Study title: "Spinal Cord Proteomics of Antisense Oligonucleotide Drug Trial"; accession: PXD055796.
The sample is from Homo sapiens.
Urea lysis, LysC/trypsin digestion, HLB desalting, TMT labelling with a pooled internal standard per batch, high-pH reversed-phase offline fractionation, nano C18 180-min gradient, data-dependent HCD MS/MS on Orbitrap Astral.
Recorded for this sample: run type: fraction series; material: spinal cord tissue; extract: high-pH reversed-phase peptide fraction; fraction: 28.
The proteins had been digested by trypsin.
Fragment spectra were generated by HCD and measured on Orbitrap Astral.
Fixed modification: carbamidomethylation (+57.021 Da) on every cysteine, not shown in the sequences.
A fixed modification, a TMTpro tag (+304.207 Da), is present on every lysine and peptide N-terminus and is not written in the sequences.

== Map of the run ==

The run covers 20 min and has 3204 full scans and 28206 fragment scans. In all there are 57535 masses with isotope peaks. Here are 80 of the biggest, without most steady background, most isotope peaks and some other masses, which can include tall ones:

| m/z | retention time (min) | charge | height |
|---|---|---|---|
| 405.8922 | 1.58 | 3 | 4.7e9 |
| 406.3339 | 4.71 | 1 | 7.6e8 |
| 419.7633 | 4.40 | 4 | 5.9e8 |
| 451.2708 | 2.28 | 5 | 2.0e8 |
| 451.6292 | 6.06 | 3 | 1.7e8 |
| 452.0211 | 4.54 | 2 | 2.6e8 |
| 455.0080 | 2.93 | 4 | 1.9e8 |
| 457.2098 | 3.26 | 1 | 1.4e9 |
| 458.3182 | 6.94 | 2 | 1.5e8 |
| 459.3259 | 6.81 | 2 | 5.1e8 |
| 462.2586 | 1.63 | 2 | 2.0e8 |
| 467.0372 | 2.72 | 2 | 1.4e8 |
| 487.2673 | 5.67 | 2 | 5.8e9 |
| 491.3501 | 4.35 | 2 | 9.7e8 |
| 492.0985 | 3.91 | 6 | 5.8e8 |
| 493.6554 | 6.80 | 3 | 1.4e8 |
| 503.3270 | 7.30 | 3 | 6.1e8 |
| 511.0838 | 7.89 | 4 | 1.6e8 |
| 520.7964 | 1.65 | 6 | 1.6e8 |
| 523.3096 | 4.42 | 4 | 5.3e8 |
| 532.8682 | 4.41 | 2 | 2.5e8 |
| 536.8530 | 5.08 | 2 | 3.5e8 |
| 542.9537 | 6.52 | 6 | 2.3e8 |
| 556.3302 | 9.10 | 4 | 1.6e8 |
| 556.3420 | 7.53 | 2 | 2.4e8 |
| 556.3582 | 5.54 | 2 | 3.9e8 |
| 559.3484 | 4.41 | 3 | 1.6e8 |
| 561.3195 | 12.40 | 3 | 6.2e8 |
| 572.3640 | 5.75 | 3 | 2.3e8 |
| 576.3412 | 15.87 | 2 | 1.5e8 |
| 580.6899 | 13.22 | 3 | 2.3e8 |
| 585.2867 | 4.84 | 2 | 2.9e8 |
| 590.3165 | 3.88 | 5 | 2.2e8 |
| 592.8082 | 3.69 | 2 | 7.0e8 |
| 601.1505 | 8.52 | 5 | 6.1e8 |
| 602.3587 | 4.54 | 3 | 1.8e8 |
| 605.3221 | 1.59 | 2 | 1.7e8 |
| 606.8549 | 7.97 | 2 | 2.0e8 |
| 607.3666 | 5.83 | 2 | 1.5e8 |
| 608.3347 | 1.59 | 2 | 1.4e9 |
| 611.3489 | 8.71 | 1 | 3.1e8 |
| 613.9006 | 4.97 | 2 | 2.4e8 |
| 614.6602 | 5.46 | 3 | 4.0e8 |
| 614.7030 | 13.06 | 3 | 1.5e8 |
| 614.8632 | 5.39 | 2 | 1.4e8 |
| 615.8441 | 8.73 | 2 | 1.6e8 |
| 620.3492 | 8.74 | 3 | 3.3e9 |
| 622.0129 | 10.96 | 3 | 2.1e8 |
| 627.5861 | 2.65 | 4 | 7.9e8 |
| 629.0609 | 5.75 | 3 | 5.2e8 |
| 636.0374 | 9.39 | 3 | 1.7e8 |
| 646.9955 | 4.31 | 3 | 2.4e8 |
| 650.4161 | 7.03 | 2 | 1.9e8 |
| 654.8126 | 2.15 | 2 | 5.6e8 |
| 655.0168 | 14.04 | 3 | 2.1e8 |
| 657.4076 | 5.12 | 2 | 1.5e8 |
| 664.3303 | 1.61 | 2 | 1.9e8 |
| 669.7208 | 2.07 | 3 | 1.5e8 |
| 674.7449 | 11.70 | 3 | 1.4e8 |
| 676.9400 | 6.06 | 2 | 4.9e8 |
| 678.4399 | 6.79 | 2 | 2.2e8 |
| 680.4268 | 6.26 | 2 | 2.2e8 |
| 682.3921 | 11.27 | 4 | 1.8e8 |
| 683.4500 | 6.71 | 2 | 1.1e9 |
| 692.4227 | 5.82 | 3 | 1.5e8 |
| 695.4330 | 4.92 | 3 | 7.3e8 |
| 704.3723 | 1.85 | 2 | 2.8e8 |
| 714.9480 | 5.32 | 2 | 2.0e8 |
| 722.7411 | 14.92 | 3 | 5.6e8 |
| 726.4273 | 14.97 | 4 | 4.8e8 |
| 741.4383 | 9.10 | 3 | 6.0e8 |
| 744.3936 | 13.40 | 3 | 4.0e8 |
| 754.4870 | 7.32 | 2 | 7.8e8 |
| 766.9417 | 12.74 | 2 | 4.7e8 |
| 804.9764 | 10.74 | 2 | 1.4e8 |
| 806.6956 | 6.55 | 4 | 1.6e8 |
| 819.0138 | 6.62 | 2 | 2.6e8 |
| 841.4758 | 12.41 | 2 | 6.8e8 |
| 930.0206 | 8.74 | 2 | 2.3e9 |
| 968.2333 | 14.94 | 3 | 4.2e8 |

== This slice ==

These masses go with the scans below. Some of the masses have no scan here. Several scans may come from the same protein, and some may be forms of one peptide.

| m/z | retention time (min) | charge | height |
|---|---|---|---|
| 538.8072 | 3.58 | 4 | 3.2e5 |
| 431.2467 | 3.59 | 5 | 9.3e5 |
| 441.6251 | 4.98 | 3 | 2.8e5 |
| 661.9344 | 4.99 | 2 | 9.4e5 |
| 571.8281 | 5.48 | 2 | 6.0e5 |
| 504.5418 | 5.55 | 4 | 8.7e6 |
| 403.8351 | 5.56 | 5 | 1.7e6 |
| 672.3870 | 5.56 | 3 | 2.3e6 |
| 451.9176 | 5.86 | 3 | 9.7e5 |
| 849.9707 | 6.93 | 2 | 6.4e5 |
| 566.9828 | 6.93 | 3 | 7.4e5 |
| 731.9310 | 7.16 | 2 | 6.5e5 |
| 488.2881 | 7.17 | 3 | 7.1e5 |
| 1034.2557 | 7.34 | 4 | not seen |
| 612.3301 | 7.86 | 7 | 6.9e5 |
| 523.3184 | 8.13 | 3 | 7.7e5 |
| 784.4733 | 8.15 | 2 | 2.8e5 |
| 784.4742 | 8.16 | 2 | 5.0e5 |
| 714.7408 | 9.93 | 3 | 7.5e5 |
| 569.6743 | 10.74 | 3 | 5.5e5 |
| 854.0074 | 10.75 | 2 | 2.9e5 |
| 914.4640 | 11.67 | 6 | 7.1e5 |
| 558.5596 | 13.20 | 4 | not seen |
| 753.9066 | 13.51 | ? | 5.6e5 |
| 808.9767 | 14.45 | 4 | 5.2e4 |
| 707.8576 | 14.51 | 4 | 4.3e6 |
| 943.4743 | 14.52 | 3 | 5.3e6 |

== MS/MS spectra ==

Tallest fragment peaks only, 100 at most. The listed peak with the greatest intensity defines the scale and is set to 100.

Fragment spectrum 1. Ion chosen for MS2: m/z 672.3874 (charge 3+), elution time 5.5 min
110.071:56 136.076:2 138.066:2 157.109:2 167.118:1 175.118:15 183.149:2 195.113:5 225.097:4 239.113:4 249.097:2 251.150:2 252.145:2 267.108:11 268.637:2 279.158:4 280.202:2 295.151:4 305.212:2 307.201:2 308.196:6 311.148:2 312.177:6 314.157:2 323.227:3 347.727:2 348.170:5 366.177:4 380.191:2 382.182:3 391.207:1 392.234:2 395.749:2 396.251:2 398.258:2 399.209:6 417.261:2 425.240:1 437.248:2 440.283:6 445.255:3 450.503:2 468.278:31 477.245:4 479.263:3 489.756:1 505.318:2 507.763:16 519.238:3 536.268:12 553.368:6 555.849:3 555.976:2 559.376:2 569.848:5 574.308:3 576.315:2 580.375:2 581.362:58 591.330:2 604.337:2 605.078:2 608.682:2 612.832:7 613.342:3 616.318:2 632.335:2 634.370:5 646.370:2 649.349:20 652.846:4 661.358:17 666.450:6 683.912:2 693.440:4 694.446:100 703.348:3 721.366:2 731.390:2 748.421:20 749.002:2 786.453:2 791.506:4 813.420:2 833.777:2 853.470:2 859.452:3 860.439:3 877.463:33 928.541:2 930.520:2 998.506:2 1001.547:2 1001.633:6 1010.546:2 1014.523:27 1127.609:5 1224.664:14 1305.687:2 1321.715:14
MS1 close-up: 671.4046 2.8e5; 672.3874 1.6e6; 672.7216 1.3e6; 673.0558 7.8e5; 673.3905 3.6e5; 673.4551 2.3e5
Labelled peaks: 110.07 -> imm H, 136.08 -> imm Y, 157.11 -> y1-H2O, 167.12 -> internal-PP-CO, 175.12 -> y1, 195.11 -> internal-PP, 225.10 -> internal-HS, 239.11 -> internal-HE-CO, 249.10 -> internal-HE-H2O, 251.15 -> internal-IH, 267.11 -> internal-HE, 268.64 -> y4++, 295.15 -> y2-NH3, 305.21 -> intact tag, 308.20 -> internal-LPP, 312.18 -> y2, 366.18 -> internal-HEV, 380.19 -> internal-IHE, 382.18 -> y3-NH3, 399.21 -> y3, 437.25 -> internal-VIHS, 440.28 -> a1, 445.26 -> internal-PPIH, 468.28 -> b1, 477.25 -> internal-PIHE, 479.26 -> internal-IHEV, 507.76 -> y8++, 519.24 -> y4-NH3, 536.27 -> y4, 553.37 -> a2, 569.85 -> b7++, 576.32 -> internal-PIHEV, 581.36 -> b2, 612.83 -> y10++, 634.37 -> b8++, 649.35 -> y5, 652.85 -> y11-NH3++, 661.36 -> y11++, 666.45 -> a3, 683.91 -> b9++, 694.45 -> b3, 731.39 -> y6-NH3, 748.42 -> y6, 791.51 -> b4, 859.45 -> y7-H2O, 860.44 -> y7-NH3, 877.46 -> y7, 1001.63 -> b6, 1014.52 -> y8, 1127.61 -> y9, 1224.66 -> y10, 1321.72 -> y11
Top hit: YLLPPIHEVIHSHR 99%

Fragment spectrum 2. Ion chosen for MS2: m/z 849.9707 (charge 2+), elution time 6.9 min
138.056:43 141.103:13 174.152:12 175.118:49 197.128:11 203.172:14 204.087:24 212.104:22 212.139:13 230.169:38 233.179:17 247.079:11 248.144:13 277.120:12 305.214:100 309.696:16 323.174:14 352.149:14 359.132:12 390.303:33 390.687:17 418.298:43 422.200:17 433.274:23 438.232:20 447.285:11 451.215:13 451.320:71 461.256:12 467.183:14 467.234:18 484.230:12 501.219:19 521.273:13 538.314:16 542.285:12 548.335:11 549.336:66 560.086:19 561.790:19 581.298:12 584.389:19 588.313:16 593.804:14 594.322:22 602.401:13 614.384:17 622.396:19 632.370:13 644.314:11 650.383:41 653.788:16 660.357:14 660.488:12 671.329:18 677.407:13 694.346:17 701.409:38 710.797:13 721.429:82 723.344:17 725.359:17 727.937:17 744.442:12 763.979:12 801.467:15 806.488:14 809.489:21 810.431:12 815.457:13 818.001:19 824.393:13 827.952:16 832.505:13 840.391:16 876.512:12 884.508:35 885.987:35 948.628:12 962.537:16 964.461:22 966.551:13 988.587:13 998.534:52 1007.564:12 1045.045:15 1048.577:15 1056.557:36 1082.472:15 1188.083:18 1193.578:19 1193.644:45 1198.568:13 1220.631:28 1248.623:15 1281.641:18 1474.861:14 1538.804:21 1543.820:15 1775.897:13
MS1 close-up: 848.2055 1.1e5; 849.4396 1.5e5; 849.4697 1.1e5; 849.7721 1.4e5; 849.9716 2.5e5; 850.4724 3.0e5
Labelled peaks: 305.21 -> intact tag, 390.30 -> a1, 418.30 -> b1, 451.32 -> y1, 549.34 -> b2, 614.38 -> y2, 622.40 -> a3, 632.37 -> b3-H2O, 650.38 -> b3, 701.41 -> y3, 721.43 -> b4, 815.46 -> y4, 998.53 -> b6, 1220.63 -> a8, 1248.62 -> b8, 1281.64 -> y8
Top hit: LMTAYNSYK 99%

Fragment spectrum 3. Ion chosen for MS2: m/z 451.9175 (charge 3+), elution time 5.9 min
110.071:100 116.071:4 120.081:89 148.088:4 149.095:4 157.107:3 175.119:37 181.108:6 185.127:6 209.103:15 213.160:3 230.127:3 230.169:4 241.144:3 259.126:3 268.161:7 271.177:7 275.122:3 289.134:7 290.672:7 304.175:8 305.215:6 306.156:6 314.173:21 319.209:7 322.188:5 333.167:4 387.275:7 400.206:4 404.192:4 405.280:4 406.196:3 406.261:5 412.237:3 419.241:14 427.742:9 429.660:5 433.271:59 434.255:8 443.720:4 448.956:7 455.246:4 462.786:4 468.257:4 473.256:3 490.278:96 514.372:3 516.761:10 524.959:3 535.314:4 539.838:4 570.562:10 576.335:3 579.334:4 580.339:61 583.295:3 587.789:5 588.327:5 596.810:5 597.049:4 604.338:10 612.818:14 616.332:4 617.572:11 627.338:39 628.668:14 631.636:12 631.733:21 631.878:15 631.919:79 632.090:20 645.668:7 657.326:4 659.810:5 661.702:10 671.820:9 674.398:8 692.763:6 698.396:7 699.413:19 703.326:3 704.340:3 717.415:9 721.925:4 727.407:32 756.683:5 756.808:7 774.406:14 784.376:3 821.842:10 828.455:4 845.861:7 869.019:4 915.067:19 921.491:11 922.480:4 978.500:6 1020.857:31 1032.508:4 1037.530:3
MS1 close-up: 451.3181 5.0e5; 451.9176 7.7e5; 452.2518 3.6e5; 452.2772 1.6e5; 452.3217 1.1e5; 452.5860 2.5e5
Labelled peaks: 110.07 -> imm H, 120.08 -> imm F, 157.11 -> y1-H2O, 175.12 -> y1, 181.11 -> internal-HA-CO, 185.13 -> internal-AI, 209.10 -> internal-HA, 289.13 -> y2-NH3, 305.22 -> intact tag, 306.16 -> y2, 314.17 -> y5++, 322.19 -> internal-HAI, 405.28 -> a1, 419.24 -> y3, 433.27 -> b1, 468.26 -> b5++, 473.26 -> y4-NH3, 490.28 -> y4, 580.34 -> b2, 627.34 -> y5, 699.41 -> a3, 727.41 -> b3, 774.41 -> y6
Top hit: QFFHAIMR 99%

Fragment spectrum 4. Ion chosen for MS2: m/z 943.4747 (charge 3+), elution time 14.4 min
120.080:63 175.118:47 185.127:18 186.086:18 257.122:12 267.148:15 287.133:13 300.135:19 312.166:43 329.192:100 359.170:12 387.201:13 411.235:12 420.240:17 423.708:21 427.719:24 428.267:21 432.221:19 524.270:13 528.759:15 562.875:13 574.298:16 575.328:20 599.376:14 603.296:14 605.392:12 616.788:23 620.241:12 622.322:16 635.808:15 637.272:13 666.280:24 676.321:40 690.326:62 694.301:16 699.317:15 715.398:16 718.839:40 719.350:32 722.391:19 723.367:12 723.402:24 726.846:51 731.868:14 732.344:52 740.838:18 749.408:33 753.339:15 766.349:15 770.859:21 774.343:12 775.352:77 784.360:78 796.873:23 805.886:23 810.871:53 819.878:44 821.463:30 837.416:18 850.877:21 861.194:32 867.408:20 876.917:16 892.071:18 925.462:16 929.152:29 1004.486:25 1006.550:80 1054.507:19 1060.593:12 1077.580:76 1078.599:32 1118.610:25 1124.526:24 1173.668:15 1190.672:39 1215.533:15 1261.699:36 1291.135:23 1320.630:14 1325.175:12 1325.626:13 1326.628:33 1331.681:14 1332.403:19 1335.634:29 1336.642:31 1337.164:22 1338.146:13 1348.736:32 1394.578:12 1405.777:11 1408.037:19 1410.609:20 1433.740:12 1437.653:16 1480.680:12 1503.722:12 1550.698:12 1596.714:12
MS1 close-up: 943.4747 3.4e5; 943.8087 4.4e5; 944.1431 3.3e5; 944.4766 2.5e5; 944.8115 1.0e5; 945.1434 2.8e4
Labelled peaks: 120.08 -> imm F, 175.12 -> y1, 185.13 -> internal-AL, 186.09 -> internal-GQ, 257.12 -> internal-AGQ, 312.17 -> y3-NH3, 329.19 -> y3, 411.24 -> y7++, 420.24 -> b1, 427.72 -> b4++, 432.22 -> internal-GQVF, 575.33 -> y5, 616.79 -> b7++, 690.33 -> b8++, 722.39 -> y6, 740.84 -> b9++, 775.35 -> b10-H2O++, 784.36 -> b10++, 810.87 -> b11-H2O++, 819.88 -> b11++, 821.46 -> y7, 867.41 -> b12-H2O++, 925.46 -> b5, 1004.49 -> b15++, 1006.55 -> y9, 1077.58 -> y10, 1190.67 -> y11, 1215.53 -> b7-NH3, 1261.70 -> y12, 1348.74 -> y13, 1480.68 -> b9, 1550.70 -> b10-NH3
Top hit: DRYDAFCFTSALAGQVFFVPGR 99%

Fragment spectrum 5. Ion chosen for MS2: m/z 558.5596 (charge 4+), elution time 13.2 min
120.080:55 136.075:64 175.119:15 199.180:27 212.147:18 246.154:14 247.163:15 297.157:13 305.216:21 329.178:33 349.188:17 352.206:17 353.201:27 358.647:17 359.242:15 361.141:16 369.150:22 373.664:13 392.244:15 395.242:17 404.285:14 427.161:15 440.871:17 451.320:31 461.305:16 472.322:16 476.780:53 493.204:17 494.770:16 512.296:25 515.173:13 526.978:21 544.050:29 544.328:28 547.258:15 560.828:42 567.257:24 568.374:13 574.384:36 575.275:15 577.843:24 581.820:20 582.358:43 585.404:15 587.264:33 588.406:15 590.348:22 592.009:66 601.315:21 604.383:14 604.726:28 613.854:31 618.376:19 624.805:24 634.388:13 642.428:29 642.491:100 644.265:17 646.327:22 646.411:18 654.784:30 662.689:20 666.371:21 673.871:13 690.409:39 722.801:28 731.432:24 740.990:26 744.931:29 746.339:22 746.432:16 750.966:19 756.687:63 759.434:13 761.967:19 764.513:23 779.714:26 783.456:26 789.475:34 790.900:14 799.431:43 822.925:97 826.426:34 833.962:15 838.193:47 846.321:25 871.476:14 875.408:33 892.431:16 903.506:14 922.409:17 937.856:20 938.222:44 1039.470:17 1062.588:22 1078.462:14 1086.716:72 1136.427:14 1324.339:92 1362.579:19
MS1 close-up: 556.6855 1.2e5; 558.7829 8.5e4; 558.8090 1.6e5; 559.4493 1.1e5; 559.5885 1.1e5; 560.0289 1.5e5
Labelled peaks: 136.08 -> imm Y, 175.12 -> y1, 246.15 -> y2, 305.22 -> intact tag, 359.24 -> y3, 404.29 -> b1, 461.31 -> b2, 472.32 -> y4, 568.37 -> y5-NH3, 574.38 -> b3, 585.40 -> y5, 642.43 -> y6, 789.48 -> b5, 903.51 -> y8
Top hit: VGLTNYAAAYCTGLLLAR 90%

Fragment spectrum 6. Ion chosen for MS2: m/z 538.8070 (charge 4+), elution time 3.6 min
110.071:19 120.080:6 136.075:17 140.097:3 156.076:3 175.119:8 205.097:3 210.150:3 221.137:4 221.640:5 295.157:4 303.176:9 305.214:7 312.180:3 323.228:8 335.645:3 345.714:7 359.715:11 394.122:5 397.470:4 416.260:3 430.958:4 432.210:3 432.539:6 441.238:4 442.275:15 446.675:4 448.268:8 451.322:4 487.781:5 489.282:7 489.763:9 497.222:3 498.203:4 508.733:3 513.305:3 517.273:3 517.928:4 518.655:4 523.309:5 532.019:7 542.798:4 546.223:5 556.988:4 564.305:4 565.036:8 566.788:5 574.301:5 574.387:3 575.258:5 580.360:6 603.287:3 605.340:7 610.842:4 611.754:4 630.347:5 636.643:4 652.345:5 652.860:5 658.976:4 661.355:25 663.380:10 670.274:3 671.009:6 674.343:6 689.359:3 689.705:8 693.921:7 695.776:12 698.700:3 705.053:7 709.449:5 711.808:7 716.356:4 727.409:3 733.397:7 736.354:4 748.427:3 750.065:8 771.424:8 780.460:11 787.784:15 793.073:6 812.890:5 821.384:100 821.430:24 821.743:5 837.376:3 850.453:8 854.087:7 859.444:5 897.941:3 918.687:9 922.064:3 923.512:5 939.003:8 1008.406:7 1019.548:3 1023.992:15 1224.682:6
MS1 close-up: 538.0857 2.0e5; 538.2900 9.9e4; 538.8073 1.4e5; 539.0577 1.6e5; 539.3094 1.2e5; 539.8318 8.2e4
Against scan 1, the neutral mass is about 137.06 Da heavier. Recurring here: that scan's y1, y2, y6, y10 and y11++. Moved by the same mass: that scan's b1 to 605.34 (b2 here).
Labelled peaks: 110.07 -> imm H, 136.08 -> imm Y, 175.12 -> y1, 221.64 -> b1++, 295.16 -> y2-NH3, 303.18 -> b2++, 305.21 -> intact tag, 312.18 -> y2, 359.72 -> b3++, 416.26 -> b4++, 441.24 -> y11+++, 442.28 -> b1, 513.31 -> b6++, 564.31 -> y9++, 574.30 -> internal-PPIHE, 605.34 -> b2, 652.35 -> y11-H2O++, 661.36 -> y11++, 748.43 -> y6, 859.44 -> y7-H2O, 1224.68 -> y10
Top hit: HYLLPPIHEVIHSHR 99%

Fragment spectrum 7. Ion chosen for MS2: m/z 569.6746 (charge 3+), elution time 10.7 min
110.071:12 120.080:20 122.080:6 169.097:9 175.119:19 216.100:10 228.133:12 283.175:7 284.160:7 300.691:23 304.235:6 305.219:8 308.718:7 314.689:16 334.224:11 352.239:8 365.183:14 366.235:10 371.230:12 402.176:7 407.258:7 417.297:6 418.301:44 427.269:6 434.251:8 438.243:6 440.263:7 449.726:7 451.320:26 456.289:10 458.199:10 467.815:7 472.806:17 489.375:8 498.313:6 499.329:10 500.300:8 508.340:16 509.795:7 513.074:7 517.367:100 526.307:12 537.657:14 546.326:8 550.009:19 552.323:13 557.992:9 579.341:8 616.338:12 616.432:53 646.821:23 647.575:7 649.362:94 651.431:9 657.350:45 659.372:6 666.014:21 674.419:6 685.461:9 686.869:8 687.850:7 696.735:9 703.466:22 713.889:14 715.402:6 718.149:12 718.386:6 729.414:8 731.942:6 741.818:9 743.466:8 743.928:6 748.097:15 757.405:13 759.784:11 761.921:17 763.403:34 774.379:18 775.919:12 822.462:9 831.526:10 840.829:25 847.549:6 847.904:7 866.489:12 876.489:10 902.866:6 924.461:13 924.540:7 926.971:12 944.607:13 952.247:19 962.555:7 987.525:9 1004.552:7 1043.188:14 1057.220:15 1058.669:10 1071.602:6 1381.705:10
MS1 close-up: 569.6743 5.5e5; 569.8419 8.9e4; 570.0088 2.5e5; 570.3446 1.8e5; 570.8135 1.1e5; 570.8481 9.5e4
Labelled peaks: 175.12 -> y1, 418.30 -> b1, 489.38 -> a2, 517.37 -> b2, 552.32 -> y4, 616.43 -> b3, 649.36 -> y5, 685.46 -> b4-H2O, 703.47 -> b4, 763.40 -> y6, 831.53 -> b5, 876.49 -> y7, 944.61 -> b6, 987.53 -> y8-NH3, 1004.55 -> y8, 1058.67 -> b7
Top hit: LVVSQLNPYTLR 99%

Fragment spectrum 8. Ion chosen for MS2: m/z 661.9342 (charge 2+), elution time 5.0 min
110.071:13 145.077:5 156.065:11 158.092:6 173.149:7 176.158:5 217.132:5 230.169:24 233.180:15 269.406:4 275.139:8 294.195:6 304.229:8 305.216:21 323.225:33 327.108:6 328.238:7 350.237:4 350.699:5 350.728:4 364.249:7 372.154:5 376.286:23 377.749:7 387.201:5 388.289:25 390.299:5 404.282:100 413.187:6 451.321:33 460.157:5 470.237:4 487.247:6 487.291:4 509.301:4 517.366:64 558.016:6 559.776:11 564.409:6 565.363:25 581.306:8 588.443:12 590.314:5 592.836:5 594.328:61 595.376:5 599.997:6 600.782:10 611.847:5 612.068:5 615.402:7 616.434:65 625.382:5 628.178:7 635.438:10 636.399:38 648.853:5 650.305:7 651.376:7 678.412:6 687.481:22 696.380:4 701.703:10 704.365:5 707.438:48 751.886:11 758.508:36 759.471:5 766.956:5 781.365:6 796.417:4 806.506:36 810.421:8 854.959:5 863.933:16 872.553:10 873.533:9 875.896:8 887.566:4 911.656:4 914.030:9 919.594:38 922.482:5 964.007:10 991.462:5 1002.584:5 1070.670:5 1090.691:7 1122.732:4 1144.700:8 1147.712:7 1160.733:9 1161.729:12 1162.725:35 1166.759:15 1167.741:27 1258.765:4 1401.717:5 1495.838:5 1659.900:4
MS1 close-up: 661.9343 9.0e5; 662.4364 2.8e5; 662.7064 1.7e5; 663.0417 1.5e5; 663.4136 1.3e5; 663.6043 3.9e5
Labelled peaks: 305.22 -> intact tag, 376.29 -> a1, 404.28 -> b1, 451.32 -> y1, 517.37 -> b2, 565.36 -> y2, 588.44 -> a3, 616.43 -> b3, 636.40 -> y3, 687.48 -> b4, 707.44 -> y4, 758.51 -> b5, 806.51 -> y5, 872.55 -> b6, 919.59 -> y6
Top hit: VLVAANK 99%

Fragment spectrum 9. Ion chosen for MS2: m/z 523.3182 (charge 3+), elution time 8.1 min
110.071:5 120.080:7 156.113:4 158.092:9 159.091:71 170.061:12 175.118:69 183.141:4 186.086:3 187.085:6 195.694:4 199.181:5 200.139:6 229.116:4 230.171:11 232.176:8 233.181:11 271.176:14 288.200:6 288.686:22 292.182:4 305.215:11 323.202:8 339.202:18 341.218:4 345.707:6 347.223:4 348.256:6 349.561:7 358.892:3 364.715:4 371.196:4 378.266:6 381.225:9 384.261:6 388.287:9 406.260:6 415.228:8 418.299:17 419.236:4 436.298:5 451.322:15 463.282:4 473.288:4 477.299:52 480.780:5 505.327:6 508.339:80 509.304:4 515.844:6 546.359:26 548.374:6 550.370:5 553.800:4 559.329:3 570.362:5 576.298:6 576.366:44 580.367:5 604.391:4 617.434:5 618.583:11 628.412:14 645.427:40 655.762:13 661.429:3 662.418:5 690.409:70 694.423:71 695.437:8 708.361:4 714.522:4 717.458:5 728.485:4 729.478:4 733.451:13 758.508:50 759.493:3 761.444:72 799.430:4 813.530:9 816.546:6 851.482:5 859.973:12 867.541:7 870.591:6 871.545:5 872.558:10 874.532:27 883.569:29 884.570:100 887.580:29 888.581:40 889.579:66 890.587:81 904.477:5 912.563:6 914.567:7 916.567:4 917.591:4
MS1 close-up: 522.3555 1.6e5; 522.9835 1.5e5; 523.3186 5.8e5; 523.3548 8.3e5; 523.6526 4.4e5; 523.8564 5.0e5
Labelled peaks: 159.09 -> imm W, 305.22 -> intact tag, 339.20 -> y3-NH3++, 378.27 -> a1, 406.26 -> b1, 451.32 -> y1, 477.30 -> b2, 508.34 -> y2, 548.37 -> a3, 576.37 -> b3, 662.42 -> a4, 690.41 -> b4, 694.42 -> y3, 733.45 -> a5, 761.44 -> b5, 874.53 -> b6
Top hit: TAVNALWGK 99%

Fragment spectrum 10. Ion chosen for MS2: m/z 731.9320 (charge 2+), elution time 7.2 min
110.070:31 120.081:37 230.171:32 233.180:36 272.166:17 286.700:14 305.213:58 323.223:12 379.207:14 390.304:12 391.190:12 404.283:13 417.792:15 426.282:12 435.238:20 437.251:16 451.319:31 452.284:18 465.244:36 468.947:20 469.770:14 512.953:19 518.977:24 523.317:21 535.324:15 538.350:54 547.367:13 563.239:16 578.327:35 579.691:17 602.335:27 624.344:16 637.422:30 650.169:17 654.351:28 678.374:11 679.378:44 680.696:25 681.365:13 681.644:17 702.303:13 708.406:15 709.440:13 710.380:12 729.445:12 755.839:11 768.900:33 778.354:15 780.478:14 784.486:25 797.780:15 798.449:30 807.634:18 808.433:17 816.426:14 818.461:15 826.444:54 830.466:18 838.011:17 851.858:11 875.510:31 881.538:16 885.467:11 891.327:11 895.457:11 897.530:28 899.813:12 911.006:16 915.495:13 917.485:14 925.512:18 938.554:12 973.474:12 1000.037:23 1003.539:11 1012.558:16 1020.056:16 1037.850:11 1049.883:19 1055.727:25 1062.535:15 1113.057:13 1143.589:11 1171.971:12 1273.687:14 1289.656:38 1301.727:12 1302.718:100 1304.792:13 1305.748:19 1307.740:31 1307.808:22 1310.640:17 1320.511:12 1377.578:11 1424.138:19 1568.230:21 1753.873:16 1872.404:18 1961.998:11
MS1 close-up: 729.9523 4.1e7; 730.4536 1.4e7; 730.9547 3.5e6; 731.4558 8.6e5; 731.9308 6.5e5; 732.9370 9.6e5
Labelled peaks: 120.08 -> imm F, 305.21 -> intact tag, 437.25 -> a1, 451.32 -> y1, 465.24 -> b1, 538.35 -> y2, 578.33 -> b2, 637.42 -> y3, 679.38 -> b3, 784.49 -> y4, 798.45 -> a4, 808.43 -> b4-H2O, 826.44 -> b4, 925.51 -> b5
Top hit: CLTFVSK 99%

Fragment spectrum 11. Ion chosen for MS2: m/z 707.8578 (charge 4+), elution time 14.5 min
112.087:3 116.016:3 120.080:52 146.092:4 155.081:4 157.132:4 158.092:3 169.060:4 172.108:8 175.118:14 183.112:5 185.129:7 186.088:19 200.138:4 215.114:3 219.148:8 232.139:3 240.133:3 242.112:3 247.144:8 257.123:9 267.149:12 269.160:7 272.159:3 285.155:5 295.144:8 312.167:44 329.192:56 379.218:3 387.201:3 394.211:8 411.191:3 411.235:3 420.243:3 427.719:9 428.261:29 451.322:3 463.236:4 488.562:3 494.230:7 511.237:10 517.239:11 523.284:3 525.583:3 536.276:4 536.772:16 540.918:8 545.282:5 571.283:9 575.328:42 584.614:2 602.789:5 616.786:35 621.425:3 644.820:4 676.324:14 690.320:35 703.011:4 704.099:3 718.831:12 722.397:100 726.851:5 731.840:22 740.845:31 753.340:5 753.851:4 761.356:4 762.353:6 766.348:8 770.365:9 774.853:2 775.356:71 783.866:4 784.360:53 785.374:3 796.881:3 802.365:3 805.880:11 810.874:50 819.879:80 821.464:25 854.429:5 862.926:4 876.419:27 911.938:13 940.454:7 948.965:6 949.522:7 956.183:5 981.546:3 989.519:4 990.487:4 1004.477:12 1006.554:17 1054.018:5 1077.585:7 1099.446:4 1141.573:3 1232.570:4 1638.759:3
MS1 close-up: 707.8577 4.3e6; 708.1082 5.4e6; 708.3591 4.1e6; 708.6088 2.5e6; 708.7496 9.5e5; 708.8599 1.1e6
Same neutral mass as scan 4, at another charge and at about the same time. Recurring here: scan 4's y1, y3, y5, y6, y7, y7++, y9 and y10.
Labelled peaks: 112.09 -> imm R-NH3, 120.08 -> imm F, 155.08 -> internal-PG, 157.13 -> internal-AL-CO, 158.09 -> y1-NH3, 175.12 -> y1, 185.13 -> internal-AL, 186.09 -> internal-GQ, 215.11 -> y2-NH3, 219.15 -> internal-VF-CO, 232.14 -> y2, 247.14 -> internal-VF, 257.12 -> internal-AGQ, 267.15 -> internal-FF-CO, 272.16 -> internal-SAL, 285.16 -> internal-GQV, 295.14 -> internal-FF, 312.17 -> y3-NH3, 329.19 -> y3, 394.21 -> internal-VFF, 411.24 -> y7++, 420.24 -> b1, 427.72 -> b4++, 428.26 -> y4, 463.24 -> b5++, 536.77 -> b6++, 575.33 -> y5, 616.79 -> b7++, 690.32 -> b8++, 722.40 -> y6, 731.84 -> b9-H2O++, 740.85 -> b9++, 775.36 -> b10-H2O++, 784.36 -> b10++, 810.87 -> b11-H2O++, 819.88 -> b11++, 821.46 -> y7, 854.43 -> b4, 876.42 -> b12++, 911.94 -> b13++, 940.45 -> b14++, 949.52 -> y8, 989.52 -> y9-NH3, 1004.48 -> b15++, 1006.55 -> y9, 1054.02 -> b16++, 1077.59 -> y10, 1232.57 -> b7, 1638.76 -> b11
Top hit: DRYDAFCFTSALAGQVFFVPGR 99%

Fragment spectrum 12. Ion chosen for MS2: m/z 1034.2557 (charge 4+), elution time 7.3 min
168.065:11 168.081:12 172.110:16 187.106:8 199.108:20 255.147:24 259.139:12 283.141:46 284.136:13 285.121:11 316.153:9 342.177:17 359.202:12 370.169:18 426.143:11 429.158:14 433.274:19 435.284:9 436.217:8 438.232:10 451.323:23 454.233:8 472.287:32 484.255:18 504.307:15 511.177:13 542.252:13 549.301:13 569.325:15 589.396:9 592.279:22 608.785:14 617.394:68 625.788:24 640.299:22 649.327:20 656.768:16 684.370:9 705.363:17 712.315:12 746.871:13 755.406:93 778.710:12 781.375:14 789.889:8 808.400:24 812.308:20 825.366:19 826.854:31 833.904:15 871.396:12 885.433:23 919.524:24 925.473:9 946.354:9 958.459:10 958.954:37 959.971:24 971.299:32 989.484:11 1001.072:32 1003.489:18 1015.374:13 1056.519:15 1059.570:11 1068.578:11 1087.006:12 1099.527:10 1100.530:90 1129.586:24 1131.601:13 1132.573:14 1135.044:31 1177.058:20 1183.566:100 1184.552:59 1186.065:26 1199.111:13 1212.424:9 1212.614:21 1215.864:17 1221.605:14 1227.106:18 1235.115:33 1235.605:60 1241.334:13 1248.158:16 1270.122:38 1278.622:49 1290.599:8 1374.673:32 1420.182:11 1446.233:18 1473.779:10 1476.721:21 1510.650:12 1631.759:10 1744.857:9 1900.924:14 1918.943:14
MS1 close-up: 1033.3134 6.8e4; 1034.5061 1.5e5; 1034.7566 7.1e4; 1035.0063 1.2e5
Labelled peaks: 187.11 -> internal-VS, 255.15 -> y2-NH3, 283.14 -> internal-PGQ, 342.18 -> y3-NH3, 359.20 -> y3, 370.17 -> internal-SPGQ, 429.16 -> internal-PESD, 433.27 -> b1, 472.29 -> y4, 504.31 -> b2, 589.40 -> a3, 592.28 -> y11++, 617.39 -> b3, 640.30 -> y12-NH3++, 755.41 -> y7, 781.38 -> y15-NH3++, 789.89 -> y15++, 885.43 -> b13-H2O++, 958.95 -> b14++, 959.97 -> y19-H2O++, 1003.49 -> y20-H2O++, 1059.57 -> b7, 1099.53 -> b17++, 1100.53 -> y22-H2O++, 1135.04 -> b18++, 1177.06 -> b19-NH3++, 1183.57 -> y11, 1235.12 -> b20++, 1270.12 -> b21-NH3++, 1278.62 -> b21++, 1374.67 -> b10, 1631.76 -> b12, 1918.94 -> y19-H2O
Top hit: QAIPESEAEDQEREPPSATVSPGQIPESDPADLSPR 90%

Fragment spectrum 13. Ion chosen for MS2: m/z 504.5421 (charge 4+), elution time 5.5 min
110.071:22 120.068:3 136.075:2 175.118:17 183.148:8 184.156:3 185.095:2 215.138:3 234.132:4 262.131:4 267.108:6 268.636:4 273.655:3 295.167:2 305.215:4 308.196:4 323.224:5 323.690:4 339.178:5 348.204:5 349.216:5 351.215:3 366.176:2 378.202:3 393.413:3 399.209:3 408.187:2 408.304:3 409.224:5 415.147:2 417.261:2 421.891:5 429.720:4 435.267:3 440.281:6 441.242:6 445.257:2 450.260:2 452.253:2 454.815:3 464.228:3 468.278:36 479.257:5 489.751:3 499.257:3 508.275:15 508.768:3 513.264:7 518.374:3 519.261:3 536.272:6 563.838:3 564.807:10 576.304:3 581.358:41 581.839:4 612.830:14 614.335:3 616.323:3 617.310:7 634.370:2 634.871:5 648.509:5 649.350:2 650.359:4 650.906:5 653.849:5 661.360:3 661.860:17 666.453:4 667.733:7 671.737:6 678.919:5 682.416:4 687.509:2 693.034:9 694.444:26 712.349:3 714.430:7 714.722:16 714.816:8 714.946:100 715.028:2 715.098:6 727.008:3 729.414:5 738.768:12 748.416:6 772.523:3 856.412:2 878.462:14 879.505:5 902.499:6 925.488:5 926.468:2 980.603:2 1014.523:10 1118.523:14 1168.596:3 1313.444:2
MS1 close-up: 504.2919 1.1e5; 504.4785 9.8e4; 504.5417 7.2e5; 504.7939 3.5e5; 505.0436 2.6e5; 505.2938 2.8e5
Same neutral mass as scan 1, in a different charge state and at about the same time. The peaks in common include that scan's y3, y4, y4++, y5, y6, y8, y10++ and y11++.
Labelled peaks: 110.07 -> imm H, 136.08 -> imm Y, 175.12 -> y1, 268.64 -> y4++, 305.22 -> intact tag, 308.20 -> internal-LPP, 348.20 -> internal-PIH, 366.18 -> internal-HEV, 399.21 -> y3, 440.28 -> a1, 441.24 -> y11+++, 445.26 -> internal-PPIH, 468.28 -> b1, 479.26 -> internal-IHEV, 499.26 -> y8-NH3++, 536.27 -> y4, 581.36 -> b2, 612.83 -> y10++, 634.37 -> b8++, 649.35 -> y5, 661.36 -> y11++, 666.45 -> a3, 694.44 -> b3, 748.42 -> y6, 1014.52 -> y8
Top hit: YLLPPIHEVIHSHR 99%

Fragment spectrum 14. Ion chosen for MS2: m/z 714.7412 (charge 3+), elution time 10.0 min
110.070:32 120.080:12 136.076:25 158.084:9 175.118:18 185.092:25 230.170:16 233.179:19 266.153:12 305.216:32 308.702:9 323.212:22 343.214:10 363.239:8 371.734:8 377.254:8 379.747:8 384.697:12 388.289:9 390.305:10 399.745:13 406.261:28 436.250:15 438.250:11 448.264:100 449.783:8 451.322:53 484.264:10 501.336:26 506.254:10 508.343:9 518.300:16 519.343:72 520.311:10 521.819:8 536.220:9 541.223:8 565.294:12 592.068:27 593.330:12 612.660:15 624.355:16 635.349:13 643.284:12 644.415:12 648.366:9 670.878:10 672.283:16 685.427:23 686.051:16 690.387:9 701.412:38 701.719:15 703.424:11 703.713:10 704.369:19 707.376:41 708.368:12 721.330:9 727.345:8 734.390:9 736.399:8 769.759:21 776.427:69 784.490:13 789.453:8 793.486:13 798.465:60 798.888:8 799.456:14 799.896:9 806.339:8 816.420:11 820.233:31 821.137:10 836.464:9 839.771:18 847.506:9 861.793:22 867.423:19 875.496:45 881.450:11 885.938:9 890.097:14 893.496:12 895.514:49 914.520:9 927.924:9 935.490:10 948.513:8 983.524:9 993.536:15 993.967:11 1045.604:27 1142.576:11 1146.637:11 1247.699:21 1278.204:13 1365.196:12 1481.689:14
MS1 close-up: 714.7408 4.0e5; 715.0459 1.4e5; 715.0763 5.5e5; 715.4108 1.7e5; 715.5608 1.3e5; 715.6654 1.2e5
Labelled peaks: 136.08 -> imm Y, 305.22 -> intact tag, 406.26 -> b1, 448.26 -> y5++, 451.32 -> y1, 501.34 -> b2-H2O, 519.34 -> b2, 701.41 -> y3, 776.43 -> b4, 798.47 -> y4, 847.51 -> a5, 875.50 -> b5, 895.51 -> y5, 1045.60 -> b7, 1146.64 -> b8, 1247.70 -> b9
Top hit: TLPCVLGTTPPSYK 99%

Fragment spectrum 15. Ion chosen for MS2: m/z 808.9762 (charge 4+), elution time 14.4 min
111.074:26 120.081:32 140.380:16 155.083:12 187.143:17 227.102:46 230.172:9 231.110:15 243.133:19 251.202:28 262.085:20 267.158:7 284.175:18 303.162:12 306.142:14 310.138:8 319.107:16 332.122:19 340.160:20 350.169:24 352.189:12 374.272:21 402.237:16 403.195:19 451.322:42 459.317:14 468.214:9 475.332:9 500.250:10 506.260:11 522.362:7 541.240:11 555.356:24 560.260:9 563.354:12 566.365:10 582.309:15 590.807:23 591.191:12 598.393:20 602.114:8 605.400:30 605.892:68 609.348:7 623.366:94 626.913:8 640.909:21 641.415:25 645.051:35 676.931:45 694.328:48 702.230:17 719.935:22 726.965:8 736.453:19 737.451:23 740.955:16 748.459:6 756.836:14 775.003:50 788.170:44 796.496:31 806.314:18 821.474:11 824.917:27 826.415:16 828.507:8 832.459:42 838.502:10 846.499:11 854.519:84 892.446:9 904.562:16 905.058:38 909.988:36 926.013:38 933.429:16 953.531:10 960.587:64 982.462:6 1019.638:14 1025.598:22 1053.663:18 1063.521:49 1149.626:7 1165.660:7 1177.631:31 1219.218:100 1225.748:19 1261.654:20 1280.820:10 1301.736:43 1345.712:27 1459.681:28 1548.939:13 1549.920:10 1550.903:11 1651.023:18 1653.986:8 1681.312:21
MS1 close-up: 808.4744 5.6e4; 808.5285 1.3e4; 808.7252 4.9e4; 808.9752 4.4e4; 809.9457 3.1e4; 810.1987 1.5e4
Labelled peaks: none made
Top hit: unassigned

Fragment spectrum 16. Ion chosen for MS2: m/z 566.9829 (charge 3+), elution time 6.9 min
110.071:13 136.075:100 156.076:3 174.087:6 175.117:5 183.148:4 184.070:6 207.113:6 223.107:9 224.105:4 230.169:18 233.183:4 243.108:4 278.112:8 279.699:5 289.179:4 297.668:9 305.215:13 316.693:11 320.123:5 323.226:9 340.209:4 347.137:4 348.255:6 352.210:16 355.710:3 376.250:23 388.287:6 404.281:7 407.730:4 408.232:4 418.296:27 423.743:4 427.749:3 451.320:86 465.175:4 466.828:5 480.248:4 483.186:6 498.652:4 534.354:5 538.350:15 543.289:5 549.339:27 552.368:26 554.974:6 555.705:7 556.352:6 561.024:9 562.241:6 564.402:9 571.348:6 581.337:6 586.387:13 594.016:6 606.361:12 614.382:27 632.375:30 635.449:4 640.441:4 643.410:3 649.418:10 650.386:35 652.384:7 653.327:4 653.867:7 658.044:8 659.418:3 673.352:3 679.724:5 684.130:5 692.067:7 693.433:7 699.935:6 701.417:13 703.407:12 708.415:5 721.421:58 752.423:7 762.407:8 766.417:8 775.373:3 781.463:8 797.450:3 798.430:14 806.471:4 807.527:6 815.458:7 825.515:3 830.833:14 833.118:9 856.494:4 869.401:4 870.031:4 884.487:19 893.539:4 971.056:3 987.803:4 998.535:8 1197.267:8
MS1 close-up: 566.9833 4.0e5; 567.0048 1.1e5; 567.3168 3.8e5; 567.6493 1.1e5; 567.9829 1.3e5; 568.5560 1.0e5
The same neutral mass as scan 2, in a different charge state and at about the same time. Shared peaks include that scan's b2, b3, b4, b6, y1, y2, y3 and y4.
Labelled peaks: 136.08 -> imm Y, 278.11 -> internal-YN, 305.22 -> intact tag, 408.23 -> y4++, 418.30 -> b1, 451.32 -> y1, 549.34 -> b2, 614.38 -> y2, 632.38 -> b3-H2O, 650.39 -> b3, 693.43 -> a4, 701.42 -> y3, 703.41 -> b4-H2O, 721.42 -> b4, 797.45 -> y4-H2O, 798.43 -> y4-NH3, 815.46 -> y4, 856.49 -> a5, 884.49 -> b5, 998.54 -> b6
Top hit: LMTAYNSYK 99%

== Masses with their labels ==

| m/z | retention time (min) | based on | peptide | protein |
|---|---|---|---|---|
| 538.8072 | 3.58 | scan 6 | HYLLPPIHEVIHSHR | HAPLN2 |
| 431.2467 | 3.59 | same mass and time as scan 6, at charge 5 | HYLLPPIHEVIHSHR | HAPLN2 |
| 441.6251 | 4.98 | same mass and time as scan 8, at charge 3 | VLVAANK | HEATR5B |
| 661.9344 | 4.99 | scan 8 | VLVAANK | HEATR5B |
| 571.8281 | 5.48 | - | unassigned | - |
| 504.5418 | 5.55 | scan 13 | YLLPPIHEVIHSHR | HAPLN2 |
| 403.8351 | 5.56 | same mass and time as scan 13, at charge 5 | YLLPPIHEVIHSHR | HAPLN2 |
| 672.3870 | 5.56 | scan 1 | YLLPPIHEVIHSHR | HAPLN2 |
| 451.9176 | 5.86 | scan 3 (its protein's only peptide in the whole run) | QFFHAIMR | ABCB1 (rests on one peptide) |
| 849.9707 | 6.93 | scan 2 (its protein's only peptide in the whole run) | LMTAYNSYK | SEL1L (rests on one peptide) |
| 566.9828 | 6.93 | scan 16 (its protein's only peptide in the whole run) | LMTAYNSYK | SEL1L (rests on one peptide) |
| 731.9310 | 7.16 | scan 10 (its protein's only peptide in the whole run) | CLTFVSK | ARPC1A (rests on one peptide) |
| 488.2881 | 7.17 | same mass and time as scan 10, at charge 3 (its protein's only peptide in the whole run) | CLTFVSK | ARPC1A (rests on one peptide) |
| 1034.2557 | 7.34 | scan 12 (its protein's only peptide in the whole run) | QAIPESEAEDQEREPPSATVSPGQIPESDPADLSPR | MTSS1 (rests on one peptide) |
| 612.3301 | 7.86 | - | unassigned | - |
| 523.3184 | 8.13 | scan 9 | TAVNALWGK | HBD (or a close relative) |
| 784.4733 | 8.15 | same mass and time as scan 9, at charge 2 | TAVNALWGK | HBD (or a close relative) |
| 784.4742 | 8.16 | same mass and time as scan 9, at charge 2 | TAVNALWGK | HBD (or a close relative) |
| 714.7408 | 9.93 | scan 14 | TLPCVLGTTPPSYK | HAPLN2 |
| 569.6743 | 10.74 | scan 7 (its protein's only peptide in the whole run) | LVVSQLNPYTLR | ADGRL1 (rests on one peptide) |
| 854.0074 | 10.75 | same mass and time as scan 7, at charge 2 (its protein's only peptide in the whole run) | LVVSQLNPYTLR | ADGRL1 (rests on one peptide) |
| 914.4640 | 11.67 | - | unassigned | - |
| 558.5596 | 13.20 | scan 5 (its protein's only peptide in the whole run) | VGLTNYAAAYCTGLLLAR | RPL5 (rests on one peptide) |
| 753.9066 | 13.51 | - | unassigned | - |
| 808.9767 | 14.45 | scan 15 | unassigned | - |
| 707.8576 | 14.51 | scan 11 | DRYDAFCFTSALAGQVFFVPGR | HAPLN2 |
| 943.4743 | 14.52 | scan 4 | DRYDAFCFTSALAGQVFFVPGR | HAPLN2 |

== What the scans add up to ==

- Scans 1, 4, 6, 11, 13 and 14: 4 peptides of Hyaluronan and proteoglycan link protein 2 (HAPLN2, Q9GZV7). These scans cover residues 35-49, 54-67 and 234-255 of its 340 residues.